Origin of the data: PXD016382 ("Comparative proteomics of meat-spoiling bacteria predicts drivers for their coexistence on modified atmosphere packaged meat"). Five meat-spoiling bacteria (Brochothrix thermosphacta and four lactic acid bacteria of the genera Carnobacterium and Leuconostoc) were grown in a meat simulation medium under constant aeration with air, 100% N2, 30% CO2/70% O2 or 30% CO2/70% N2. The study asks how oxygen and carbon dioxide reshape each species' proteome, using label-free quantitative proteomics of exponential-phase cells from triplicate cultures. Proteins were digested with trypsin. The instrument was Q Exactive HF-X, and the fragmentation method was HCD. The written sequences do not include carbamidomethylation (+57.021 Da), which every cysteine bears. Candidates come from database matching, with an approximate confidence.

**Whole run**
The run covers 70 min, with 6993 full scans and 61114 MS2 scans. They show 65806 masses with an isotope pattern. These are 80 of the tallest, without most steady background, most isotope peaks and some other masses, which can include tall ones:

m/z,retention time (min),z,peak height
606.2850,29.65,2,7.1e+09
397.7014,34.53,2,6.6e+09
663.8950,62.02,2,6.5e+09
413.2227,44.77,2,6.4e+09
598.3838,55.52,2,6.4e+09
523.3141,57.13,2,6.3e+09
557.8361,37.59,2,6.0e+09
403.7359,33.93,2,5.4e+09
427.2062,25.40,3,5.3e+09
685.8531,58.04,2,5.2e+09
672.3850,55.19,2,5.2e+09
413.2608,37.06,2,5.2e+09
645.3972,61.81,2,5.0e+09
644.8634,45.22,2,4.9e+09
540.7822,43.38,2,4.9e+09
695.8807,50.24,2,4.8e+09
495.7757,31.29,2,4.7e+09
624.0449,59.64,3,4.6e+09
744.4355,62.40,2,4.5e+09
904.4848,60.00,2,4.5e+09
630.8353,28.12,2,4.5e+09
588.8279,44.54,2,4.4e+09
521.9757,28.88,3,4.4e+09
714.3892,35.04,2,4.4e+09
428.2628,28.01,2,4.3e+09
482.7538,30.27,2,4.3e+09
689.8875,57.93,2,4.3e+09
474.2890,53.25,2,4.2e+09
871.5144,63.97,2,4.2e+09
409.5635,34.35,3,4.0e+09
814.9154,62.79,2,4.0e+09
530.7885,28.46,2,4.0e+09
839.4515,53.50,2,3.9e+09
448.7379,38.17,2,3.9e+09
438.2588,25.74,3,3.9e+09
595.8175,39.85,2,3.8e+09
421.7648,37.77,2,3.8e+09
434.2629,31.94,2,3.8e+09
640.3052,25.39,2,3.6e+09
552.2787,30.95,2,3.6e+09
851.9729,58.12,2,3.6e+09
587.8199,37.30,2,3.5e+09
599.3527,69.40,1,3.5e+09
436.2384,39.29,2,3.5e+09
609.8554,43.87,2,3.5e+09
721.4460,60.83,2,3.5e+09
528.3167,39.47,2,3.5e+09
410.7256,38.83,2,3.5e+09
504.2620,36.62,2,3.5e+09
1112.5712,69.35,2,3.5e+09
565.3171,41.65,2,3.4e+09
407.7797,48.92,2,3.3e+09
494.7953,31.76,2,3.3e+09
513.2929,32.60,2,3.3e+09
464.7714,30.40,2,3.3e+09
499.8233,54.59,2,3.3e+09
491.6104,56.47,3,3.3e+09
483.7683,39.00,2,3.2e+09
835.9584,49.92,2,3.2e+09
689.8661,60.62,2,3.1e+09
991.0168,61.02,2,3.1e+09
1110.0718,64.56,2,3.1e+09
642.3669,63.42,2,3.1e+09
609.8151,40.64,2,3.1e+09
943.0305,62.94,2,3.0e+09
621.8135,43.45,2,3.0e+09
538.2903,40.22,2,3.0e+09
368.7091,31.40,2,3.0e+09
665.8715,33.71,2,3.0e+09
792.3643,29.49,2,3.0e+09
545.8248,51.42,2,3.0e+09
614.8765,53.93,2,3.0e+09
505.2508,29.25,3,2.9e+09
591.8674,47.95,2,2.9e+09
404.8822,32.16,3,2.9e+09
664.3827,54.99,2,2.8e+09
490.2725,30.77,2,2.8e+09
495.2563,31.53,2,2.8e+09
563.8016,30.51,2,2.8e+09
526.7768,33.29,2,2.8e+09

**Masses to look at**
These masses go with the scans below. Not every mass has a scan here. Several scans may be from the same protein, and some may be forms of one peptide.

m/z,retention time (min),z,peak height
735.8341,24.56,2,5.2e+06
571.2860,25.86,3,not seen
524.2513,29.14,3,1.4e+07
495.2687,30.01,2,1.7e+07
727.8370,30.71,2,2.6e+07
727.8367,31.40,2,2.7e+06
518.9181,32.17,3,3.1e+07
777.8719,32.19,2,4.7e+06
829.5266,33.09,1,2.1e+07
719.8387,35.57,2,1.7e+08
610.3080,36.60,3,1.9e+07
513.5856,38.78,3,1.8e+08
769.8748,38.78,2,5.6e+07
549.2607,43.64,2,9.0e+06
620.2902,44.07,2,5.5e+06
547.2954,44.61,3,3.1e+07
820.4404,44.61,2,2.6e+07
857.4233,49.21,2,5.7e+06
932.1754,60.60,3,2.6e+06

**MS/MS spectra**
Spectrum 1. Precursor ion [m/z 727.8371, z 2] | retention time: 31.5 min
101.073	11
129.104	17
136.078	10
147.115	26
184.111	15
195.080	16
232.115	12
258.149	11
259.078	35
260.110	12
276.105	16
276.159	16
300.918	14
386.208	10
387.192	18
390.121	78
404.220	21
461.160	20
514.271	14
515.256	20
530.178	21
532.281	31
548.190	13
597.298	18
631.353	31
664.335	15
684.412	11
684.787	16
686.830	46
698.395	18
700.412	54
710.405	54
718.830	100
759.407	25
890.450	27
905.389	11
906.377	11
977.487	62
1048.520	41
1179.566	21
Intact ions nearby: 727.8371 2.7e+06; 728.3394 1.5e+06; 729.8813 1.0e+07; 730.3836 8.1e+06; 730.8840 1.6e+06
Labelled peaks:
101.073  a1
129.104  y1-H2O
147.115  y1
232.115  int. MQ-CO
258.149  y2-H2O
259.078  b2-NH3
260.110  int. MQ
276.105  b2
276.159  y2
386.208  y3-H2O
387.192  y3-NH3
390.121  b3-NH3
404.220  y3
461.160  b4-NH3
514.271  y4-H2O
515.256  y4-NH3
532.281  y4
548.190  b5-NH3
631.353  y5
718.830  precursor-H2O 2+
759.407  y6
890.450  y7
905.389  b8-H2O
977.487  y8
1048.520  y9
1179.566  y10
What it could be:
- QM(ox)MASMQVQQEK (very high)
From: UPF0154 protein CKN69_09320 (CKN69_09320, A0A2R8A0C9)

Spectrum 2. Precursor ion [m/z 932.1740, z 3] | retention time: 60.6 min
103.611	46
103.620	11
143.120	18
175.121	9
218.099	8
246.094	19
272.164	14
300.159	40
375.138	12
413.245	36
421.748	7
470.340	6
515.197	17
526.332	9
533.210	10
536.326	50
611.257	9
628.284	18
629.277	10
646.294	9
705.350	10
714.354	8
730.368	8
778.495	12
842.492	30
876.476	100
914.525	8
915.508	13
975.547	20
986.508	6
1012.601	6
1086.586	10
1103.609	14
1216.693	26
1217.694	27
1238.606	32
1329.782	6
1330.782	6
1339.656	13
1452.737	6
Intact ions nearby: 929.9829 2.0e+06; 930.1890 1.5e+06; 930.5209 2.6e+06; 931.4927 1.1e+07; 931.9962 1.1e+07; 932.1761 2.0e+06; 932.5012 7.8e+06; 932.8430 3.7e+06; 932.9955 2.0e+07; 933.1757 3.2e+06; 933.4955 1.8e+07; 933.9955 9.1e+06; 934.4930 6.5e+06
Labelled peaks:
421.748  y8 2+
470.340  y4
705.350  b14-H2O 2+
714.354  b14 2+
778.495  y8-CH4SO
842.492  y8
1012.601  y10
What it could be:
- YLTAGESHGPELTAIIEGLPAGM(ox)PLLK (low)
From: Chorismate synthase (aroC, A0A2R8A3T9), if the peptide is right

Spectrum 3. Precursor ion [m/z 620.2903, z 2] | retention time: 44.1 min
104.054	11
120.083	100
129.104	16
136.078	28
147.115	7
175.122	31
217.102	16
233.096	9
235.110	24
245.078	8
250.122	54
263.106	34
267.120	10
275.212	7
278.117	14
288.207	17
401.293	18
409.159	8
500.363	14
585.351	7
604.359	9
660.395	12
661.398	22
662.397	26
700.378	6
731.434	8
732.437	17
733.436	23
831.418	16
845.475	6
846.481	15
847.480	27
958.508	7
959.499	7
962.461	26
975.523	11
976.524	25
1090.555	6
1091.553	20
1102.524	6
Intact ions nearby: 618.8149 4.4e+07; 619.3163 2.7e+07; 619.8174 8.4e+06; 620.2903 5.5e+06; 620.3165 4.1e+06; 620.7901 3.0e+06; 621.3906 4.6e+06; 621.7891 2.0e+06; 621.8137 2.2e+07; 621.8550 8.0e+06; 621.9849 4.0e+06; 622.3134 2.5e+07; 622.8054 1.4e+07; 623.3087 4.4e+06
Labelled peaks:
104.054  M immonium
120.083  F immonium
129.104  y1-H2O
136.078  Y immonium
147.115  y1
250.122  a2
275.212  y2
278.117  b2
409.159  b3
585.351  y4
700.378  y5
831.418  y6
962.461  y7
What it could be:
- NYMMDYFKK (very high)
From: UPF0154 protein CKN69_09320 (CKN69_09320, A0A2R8A0C9)
Likely co-fragmented peptide: FDENACVIIR (2+, m/z 618.81): y1 175.122, b2 263.106, y2 288.207, y3 401.293, y4 500.363, y5 660.395, y6 731.434, y7 845.475

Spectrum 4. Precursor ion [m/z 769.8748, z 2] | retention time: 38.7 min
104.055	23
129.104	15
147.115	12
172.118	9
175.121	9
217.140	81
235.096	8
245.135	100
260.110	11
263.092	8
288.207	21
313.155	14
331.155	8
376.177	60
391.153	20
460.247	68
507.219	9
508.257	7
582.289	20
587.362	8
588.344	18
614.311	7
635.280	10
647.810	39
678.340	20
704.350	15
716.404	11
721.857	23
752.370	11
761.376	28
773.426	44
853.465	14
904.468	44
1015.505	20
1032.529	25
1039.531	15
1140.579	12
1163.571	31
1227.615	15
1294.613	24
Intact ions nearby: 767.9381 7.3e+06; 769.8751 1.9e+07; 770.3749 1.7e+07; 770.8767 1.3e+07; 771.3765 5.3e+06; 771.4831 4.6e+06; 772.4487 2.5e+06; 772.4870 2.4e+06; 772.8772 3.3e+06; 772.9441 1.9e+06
Labelled peaks:
104.055  M immonium
129.104  y1-H2O
147.115  y1
217.140  a2
235.096  int. MM-CO
245.135  b2
260.110  int. MQ
263.092  int. MM
376.177  b3
391.153  int. MMQ
460.247  y4
507.219  b4
508.257  y9-NH3 2+
582.289  y10 2+
588.344  y5
635.280  b5
647.810  y11 2+
704.350  y12 2+
716.404  y6
773.426  y7
904.468  y8
1015.505  y9-NH3
1032.529  y9
1163.571  y10
1294.613  y11
What it could be:
- MLMMQMGQKPSEK (very high)
From: UPF0154 protein CKN69_09320 (CKN69_09320, A0A2R8A0C9)

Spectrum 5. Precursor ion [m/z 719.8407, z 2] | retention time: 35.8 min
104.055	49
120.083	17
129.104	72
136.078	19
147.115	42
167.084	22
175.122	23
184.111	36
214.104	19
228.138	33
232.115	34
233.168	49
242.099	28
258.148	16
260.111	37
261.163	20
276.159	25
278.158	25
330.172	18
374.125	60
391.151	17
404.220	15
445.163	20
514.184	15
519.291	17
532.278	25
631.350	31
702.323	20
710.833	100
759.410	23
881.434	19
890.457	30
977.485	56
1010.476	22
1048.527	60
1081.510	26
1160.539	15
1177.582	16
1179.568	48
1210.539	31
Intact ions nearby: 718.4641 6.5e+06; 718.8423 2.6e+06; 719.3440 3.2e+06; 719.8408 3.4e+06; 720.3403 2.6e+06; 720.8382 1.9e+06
Compared with scan 1, the neutral mass is about 15.99 Da lighter. Recurring here: that scan's y3, y4, y5, y6, y7, y8, y9 and y10. Shifted by that mass: that scan's b2 to 260.111.
Labelled peaks:
104.055  M immonium
129.104  y1-H2O
147.115  y1
228.138  int. QV
232.115  a2
242.099  b2-H2O
258.148  y2-H2O
260.111  b2
276.159  y2
374.125  b3-NH3
391.151  b3
404.220  y3
445.163  b4-NH3
532.278  y4
631.350  y5
710.833  precursor-H2O 2+
759.410  y6
890.457  y7
977.485  y8
1048.527  y9
1179.568  y10
What it could be:
- QMMASMQVQQEK (very high)
From: UPF0154 protein CKN69_09320 (CKN69_09320, A0A2R8A0C9)

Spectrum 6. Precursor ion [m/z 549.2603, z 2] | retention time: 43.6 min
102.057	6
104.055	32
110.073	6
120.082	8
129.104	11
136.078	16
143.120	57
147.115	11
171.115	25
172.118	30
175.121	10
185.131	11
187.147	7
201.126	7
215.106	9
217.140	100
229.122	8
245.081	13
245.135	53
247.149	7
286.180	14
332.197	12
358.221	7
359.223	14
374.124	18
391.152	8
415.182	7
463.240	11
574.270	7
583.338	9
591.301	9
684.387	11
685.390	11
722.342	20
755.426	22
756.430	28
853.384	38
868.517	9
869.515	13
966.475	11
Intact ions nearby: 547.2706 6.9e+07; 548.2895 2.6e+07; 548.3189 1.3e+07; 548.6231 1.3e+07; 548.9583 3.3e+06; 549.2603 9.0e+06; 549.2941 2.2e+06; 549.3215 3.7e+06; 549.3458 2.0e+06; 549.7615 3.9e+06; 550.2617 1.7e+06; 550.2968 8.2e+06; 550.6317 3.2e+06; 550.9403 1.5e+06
Against scan 4, the neutral mass is about 441.23 Da lighter. Recurring here: scan 4's b2 and y1. Shifted by that mass: that scan's y7 to 332.197 (y3 here), y8 to 463.240 (y4 here), y9 to 591.301 (y5 here), y10 to 722.342 (y6 here), y11 to 853.384 (y7 here).
Labelled peaks:
104.055  M immonium
129.104  y1-H2O
147.115  y1
217.140  a2
245.135  b2
332.197  y3
391.152  int. MMQ
463.240  y4
574.270  y5-NH3
591.301  y5
722.342  y6
853.384  y7
966.475  y8
What it could be:
- MLMMQMGQK (very high)
From: UPF0154 protein CKN69_09320 (CKN69_09320, A0A2R8A0C9)

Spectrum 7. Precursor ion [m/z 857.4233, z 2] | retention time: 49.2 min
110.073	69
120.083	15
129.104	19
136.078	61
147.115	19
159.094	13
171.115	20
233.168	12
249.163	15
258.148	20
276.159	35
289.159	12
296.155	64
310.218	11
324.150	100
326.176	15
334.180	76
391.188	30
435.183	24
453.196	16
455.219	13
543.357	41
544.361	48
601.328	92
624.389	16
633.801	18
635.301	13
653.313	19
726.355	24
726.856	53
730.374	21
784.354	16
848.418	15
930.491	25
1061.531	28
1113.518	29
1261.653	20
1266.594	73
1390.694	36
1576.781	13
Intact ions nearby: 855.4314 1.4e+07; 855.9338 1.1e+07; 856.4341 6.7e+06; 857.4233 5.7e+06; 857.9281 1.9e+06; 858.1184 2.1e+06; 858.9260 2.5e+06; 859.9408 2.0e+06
Labelled peaks:
110.073  H immonium
129.104  y1-H2O
147.115  y1
159.094  W immonium
258.148  y2-H2O
276.159  y2
296.155  a2
324.150  b2
326.176  int. PID
391.188  y3
435.183  b3-H2O
453.196  b3
455.219  int. EPID
601.328  y5
635.301  b5-H2O
653.313  b5
730.374  y6
784.354  b6
848.418  precursor-H2O 2+
930.491  y8
1061.531  y9
1113.518  b9
1261.653  y11
1390.694  y12
1576.781  y13
What it could be:
- HWETVMSIEPIDEK (very high)
From: Chorismate synthase (aroC, A0A2R8A3T9)

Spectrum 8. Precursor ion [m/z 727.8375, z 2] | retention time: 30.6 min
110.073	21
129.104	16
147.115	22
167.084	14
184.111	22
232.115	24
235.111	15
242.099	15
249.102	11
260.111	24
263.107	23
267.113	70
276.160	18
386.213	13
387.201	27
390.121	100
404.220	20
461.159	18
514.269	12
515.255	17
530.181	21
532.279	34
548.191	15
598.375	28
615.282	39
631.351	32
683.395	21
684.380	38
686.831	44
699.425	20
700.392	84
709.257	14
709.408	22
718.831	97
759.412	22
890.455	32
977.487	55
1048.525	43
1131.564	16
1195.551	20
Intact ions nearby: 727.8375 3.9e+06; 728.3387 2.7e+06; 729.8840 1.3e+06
The same precursor as scan 1. A modification may sit on another residue here, which would move the fragments between the two sites. The peaks in common include that scan's y2, y3, y4, y5, y6, y7, y8 and y9.
Labelled peaks:
129.104  y1-H2O
147.115  y1
232.115  a2
242.099  b2-H2O
260.111  b2
276.160  y2
386.213  y3-H2O
390.121  b3-NH3
404.220  y3
461.159  b4-NH3
514.269  y4-H2O
515.255  y4-NH3
532.279  y4
548.191  b5-NH3
631.351  y5
718.831  precursor-H2O 2+
759.412  y6
890.455  y7
977.487  y8
1048.525  y9
1131.564  y10-CH4SO
What it could be:
- QMM(ox)ASMQVQQEK (very high)
From: UPF0154 protein CKN69_09320 (CKN69_09320, A0A2R8A0C9)

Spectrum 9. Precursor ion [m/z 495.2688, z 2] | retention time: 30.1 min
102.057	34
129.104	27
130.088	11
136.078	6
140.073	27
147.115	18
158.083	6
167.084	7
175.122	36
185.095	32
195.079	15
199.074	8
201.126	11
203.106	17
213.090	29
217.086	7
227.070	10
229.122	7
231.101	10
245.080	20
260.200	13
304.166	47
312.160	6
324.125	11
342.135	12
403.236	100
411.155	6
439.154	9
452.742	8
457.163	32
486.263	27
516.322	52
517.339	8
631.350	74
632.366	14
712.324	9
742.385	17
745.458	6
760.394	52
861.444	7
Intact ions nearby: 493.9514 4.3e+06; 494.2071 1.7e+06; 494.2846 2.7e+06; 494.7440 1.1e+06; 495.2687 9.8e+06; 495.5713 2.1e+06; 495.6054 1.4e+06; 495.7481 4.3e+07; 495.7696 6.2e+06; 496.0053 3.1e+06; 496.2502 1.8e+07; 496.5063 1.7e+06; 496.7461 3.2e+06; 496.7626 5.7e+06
Labelled peaks:
102.057  a1
129.104  y1-H2O
130.088  y1-NH3
147.115  y1
217.086  a2
227.070  b2-H2O
245.080  b2
260.200  y2
486.263  precursor-H2O 2+
517.339  y4
632.366  y5
712.324  b6-H2O
745.458  y6
What it could be:
- EDIDKELK (very high)
From: Chorismate synthase (aroC, A0A2R8A3T9)

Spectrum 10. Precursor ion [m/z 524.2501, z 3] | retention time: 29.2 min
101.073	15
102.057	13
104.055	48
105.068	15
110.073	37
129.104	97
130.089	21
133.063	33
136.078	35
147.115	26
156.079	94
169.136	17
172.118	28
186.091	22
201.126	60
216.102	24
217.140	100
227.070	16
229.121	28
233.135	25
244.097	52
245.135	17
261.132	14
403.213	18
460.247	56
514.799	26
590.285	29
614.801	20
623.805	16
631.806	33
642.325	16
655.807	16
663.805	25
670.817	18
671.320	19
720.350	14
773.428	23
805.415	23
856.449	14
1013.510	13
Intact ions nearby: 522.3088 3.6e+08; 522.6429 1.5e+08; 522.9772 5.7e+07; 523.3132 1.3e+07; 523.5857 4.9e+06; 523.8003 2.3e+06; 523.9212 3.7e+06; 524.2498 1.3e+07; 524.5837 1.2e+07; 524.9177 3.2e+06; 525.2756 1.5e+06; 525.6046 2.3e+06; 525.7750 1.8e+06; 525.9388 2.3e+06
Compared with scan 4, this peptide measures about 31.99 Da heavier. Shared peaks include that scan's b2, y1, y4 and y7. Shifted by that mass, divided by the ion's charge: scan 4's y11 2+ to 663.805, y12 2+ to 720.350.
Labelled peaks:
101.073  Q immonium
102.057  E immonium
104.055  M immonium
129.104  y1-H2O
130.089  y1-NH3
147.115  y1
217.140  a2
245.135  b2
460.247  y4
590.285  y10 2+
631.806  y11-CH4SO 2+
663.805  y11 2+
720.350  y12 2+
773.428  y7
What it could be:
- MLM(ox)MQM(ox)GQKPSEK (low)
- MLM(ox)M(ox)QMGQKPSEK (very low)
- MLMM(ox)QM(ox)GQKPSEK (very low)
From: UPF0154 protein CKN69_09320 (CKN69_09320, A0A2R8A0C9)

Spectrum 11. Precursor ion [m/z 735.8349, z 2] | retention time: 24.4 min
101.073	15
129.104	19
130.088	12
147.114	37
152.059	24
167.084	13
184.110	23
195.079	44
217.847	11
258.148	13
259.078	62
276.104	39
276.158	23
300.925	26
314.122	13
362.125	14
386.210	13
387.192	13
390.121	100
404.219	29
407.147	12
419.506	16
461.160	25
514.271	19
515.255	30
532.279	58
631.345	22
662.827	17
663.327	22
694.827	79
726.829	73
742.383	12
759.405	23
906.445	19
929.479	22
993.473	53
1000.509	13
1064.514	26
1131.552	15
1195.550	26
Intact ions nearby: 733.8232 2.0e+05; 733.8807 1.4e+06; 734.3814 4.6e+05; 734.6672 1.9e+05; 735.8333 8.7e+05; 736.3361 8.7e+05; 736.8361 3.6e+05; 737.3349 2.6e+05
Against scan 8, the neutral mass is about 15.99 Da heavier. Shared peaks include scan 8's y1, y2, y3, y4, y5 and y6. Shifted by that mass: that scan's b2 to 276.104, y7 to 906.445, y8 to 993.473, y9 to 1064.514.
Labelled peaks:
101.073  a1
129.104  y1-H2O
130.088  y1-NH3
147.114  y1
258.148  y2-H2O
259.078  b2-NH3
276.104  b2
276.158  y2
386.210  y3-H2O
387.192  y3-NH3
390.121  b3-NH3
404.219  y3
407.147  b3
461.160  b4-NH3
514.271  y4-H2O
515.255  y4-NH3
532.279  y4
631.345  y5
726.829  precursor-H2O 2+
742.383  y6-NH3
759.405  y6
906.445  y7
929.479  y8-CH4SO
993.473  y8
1064.514  y9
1131.552  y10-CH4SO
1195.550  y10
What it could be:
- QM(ox)MASM(ox)QVQQEK (very high)
From: UPF0154 protein CKN69_09320 (CKN69_09320, A0A2R8A0C9)

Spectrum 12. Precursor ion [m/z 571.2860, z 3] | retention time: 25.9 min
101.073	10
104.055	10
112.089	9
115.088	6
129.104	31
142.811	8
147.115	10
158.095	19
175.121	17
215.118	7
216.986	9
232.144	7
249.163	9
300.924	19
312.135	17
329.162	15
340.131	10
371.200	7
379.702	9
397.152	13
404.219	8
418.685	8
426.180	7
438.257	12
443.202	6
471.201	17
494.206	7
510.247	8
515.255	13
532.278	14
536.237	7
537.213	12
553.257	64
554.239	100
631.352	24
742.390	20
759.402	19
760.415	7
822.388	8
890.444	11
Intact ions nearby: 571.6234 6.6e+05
Relative to scan 11, this peptide measures about 241.18 Da heavier. Recurring here: that scan's y1, y3, y4, y5 and y6.
Labelled peaks:
101.073  Q immonium
104.055  M immonium
129.104  y1-H2O
147.115  y1
371.200  y6-H2O 2+
404.219  y3
515.255  y4-NH3
532.278  y4
631.352  y5
742.390  y6-NH3
759.402  y6
822.388  b7
890.444  y7
What it could be:
- IKQM(ox)M(ox)ASMQVQQEK (high)
From: UPF0154 protein CKN69_09320 (CKN69_09320, A0A2R8A0C9)

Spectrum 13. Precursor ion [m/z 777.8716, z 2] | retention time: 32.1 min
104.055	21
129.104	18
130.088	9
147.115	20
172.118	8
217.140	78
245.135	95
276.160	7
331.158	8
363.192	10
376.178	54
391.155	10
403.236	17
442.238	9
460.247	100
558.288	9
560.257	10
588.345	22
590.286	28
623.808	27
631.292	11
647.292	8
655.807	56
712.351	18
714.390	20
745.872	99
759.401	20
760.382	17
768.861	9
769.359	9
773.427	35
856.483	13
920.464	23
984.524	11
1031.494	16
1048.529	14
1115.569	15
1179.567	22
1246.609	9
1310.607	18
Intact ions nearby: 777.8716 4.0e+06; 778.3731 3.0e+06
Compared with scan 4, the neutral mass is about 15.99 Da heavier. The peaks in common include scan 4's b2, b3, y1, y4, y5 and y7. Shifted by that mass, divided by the ion's charge: scan 4's y8 to 920.464, y9 to 1048.529, y10 to 1179.567, y10 2+ to 590.286, y11 to 1310.607.
Labelled peaks:
104.055  M immonium
129.104  y1-H2O
130.088  y1-NH3
147.115  y1
217.140  a2
245.135  b2
276.160  y2
363.192  y3
376.178  b3
391.155  int. MMQ
442.238  y4-H2O
460.247  y4
558.288  y10-CH4SO 2+
588.345  y5
590.286  y10 2+
623.808  y11-CH4SO 2+
631.292  b11-H2O 2+
647.292  y11-NH3 2+
655.807  y11 2+
712.351  y12 2+
745.872  precursor-CH4SO 2+
768.861  precursor-H2O 2+
769.359  precursor-NH3 2+
773.427  y7
920.464  y8
984.524  y9-CH4SO
1031.494  y9-NH3
1048.529  y9
1115.569  y10-CH4SO
1179.567  y10
1246.609  y11-CH4SO
1310.607  y11
What it could be:
- MLMMQM(ox)GQKPSEK (very high)
From: UPF0154 protein CKN69_09320 (CKN69_09320, A0A2R8A0C9)

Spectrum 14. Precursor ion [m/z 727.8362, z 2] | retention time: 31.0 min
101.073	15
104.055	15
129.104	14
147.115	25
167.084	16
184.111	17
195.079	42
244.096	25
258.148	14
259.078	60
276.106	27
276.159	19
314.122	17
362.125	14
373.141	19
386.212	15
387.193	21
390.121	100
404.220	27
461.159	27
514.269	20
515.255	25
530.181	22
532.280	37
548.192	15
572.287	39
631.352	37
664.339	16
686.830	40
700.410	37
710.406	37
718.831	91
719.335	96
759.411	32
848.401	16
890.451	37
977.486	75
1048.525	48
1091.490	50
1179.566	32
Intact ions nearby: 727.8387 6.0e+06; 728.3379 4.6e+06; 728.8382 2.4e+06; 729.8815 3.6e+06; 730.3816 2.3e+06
The same precursor as scan 1 and at about the same time. Shared peaks include that scan's y3, y4, y5, y6, y7, y8, y9 and y10.
Labelled peaks:
101.073  a1
104.055  M immonium
129.104  y1-H2O
147.115  y1
258.148  y2-H2O
259.078  b2-NH3
276.106  b2
276.159  y2
386.212  y3-H2O
387.193  y3-NH3
390.121  b3-NH3
404.220  y3
461.159  b4-NH3
514.269  y4-H2O
515.255  y4-NH3
532.280  y4
548.192  b5-NH3
631.352  y5
718.831  precursor-H2O 2+
719.335  precursor-H2O 2+ isotope
759.411  y6
890.451  y7
977.486  y8
1048.525  y9
1179.566  y10
What it could be:
- QM(ox)MASMQVQQEK (very high)
From: UPF0154 protein CKN69_09320 (CKN69_09320, A0A2R8A0C9)

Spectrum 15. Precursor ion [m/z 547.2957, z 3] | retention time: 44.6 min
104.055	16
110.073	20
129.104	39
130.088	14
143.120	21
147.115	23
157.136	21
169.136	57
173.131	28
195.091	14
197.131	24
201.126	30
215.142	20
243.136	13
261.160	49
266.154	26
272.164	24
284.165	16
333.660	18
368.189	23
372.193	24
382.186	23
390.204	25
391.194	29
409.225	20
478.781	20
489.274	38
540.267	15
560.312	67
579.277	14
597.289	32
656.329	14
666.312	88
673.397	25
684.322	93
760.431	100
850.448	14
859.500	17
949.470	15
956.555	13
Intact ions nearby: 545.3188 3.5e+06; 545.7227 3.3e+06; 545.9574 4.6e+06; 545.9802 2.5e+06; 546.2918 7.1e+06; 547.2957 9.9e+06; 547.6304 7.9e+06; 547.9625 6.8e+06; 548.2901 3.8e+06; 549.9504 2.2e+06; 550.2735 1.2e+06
Labelled peaks:
104.055  M immonium
110.073  H immonium
129.104  y1-H2O
130.088  y1-NH3
147.115  y1
169.136  int. PV-CO
173.131  int. SL-CO
195.091  b2
197.131  int. PV
201.126  int. SL
215.142  int. LT
261.160  y2
266.154  int. SPV-H2O
272.164  int. GLT
284.165  int. SPV
333.660  b7-H2O 2+
372.193  y3-H2O
382.186  b8-H2O 2+
390.204  y3
391.194  b8 2+
409.225  b4
478.781  y9 2+
489.274  y4
540.267  b5
560.312  y5
579.277  b6-H2O
597.289  b6
656.329  a7
666.312  b7-H2O
673.397  y6
684.322  b7
760.431  y7
859.500  y8
949.470  b10-H2O
956.555  y9
What it could be:
- HGLTMGSPVSLAVENK (very high)
From: Chorismate synthase (aroC, A0A2R8A3T9)

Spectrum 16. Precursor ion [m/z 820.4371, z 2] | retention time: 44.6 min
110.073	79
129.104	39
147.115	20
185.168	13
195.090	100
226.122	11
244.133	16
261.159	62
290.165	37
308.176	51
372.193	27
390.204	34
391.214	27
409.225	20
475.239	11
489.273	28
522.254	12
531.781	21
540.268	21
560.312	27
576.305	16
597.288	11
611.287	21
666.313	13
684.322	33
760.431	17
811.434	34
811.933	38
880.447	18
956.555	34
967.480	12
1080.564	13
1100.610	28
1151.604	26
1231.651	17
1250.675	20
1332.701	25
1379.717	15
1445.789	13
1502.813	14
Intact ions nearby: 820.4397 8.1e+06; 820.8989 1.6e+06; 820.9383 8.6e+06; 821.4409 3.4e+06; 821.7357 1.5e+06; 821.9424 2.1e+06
The same neutral mass as scan 15, in a different charge state and at about the same time. Recurring here: that scan's b7, y1, y2, y3, y4, y5, y7 and y9.
Labelled peaks:
110.073  H immonium
129.104  y1-H2O
147.115  y1
195.090  b2
244.133  y2-NH3
261.159  y2
290.165  b3-H2O
308.176  b3
372.193  y3-H2O
390.204  y3
391.214  b4-H2O
409.225  b4
475.239  b10-H2O 2+
489.273  y4
522.254  b5-H2O
531.781  b11-H2O 2+
540.268  b5
560.312  y5
576.305  b12 2+
597.288  b6
666.313  b7-H2O
684.322  b7
760.431  y7
811.434  precursor-H2O 2+
811.933  precursor-H2O 2+ isotope
880.447  b9
956.555  y9
967.480  b10
1080.564  b11
1100.610  y11
1151.604  b12
1231.651  y12
1250.675  b13
1332.701  y13
1379.717  b14
1445.789  y14
1502.813  y15
What it could be:
- HGLTMGSPVSLAVENK (very high)
From: Chorismate synthase (aroC, A0A2R8A3T9)

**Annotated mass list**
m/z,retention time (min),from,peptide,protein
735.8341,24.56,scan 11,QM(ox)MASM(ox)QVQQEK,UPF0154 protein CKN69_09320 (A0A2R8A0C9)
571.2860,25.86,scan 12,IKQM(ox)M(ox)ASMQVQQEK,UPF0154 protein CKN69_09320 (A0A2R8A0C9)
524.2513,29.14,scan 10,MLM(ox)MQM(ox)GQKPSEK (site uncertain),UPF0154 protein CKN69_09320 (A0A2R8A0C9)
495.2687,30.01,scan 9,EDIDKELK,aroC
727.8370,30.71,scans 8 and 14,QMM(ox)ASMQVQQEK,UPF0154 protein CKN69_09320 (A0A2R8A0C9)
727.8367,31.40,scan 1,QM(ox)MASMQVQQEK,UPF0154 protein CKN69_09320 (A0A2R8A0C9)
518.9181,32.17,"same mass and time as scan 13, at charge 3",MLMMQM(ox)GQKPSEK,UPF0154 protein CKN69_09320 (A0A2R8A0C9)
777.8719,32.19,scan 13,MLMMQM(ox)GQKPSEK,UPF0154 protein CKN69_09320 (A0A2R8A0C9)
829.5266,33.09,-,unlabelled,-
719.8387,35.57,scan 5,QMMASMQVQQEK,UPF0154 protein CKN69_09320 (A0A2R8A0C9)
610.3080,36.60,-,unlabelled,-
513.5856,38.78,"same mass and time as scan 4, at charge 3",MLMMQMGQKPSEK,UPF0154 protein CKN69_09320 (A0A2R8A0C9)
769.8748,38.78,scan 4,MLMMQMGQKPSEK,UPF0154 protein CKN69_09320 (A0A2R8A0C9)
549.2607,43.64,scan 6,MLMMQMGQK,UPF0154 protein CKN69_09320 (A0A2R8A0C9)
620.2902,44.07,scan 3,NYMMDYFKK,UPF0154 protein CKN69_09320 (A0A2R8A0C9)
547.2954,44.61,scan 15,HGLTMGSPVSLAVENK,aroC
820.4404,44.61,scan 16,HGLTMGSPVSLAVENK,aroC
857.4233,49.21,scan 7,HWETVMSIEPIDEK,aroC
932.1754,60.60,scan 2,YLTAGESHGPELTAIIEGLPAGM(ox)PLLK (uncertain),"aroC, if the peptide is right"

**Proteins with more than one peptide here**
- Scans 1, 3, 4, 5, 6, 8, 10, 11, 12, 13 and 14: 5 peptides of UPF0154 protein CKN69_09320 (CKN69_09320, A0A2R8A0C9). These scans cover residues 27-35, 46-58 and 60-73 of its 78 residues.
- Scans 7, 9, 15 and 16: 3 peptides of Chorismate synthase (aroC, A0A2R8A3T9). These scans cover residues 30-37, 64-79 and 83-96 of its 388 residues. Scan 2 may belong here too.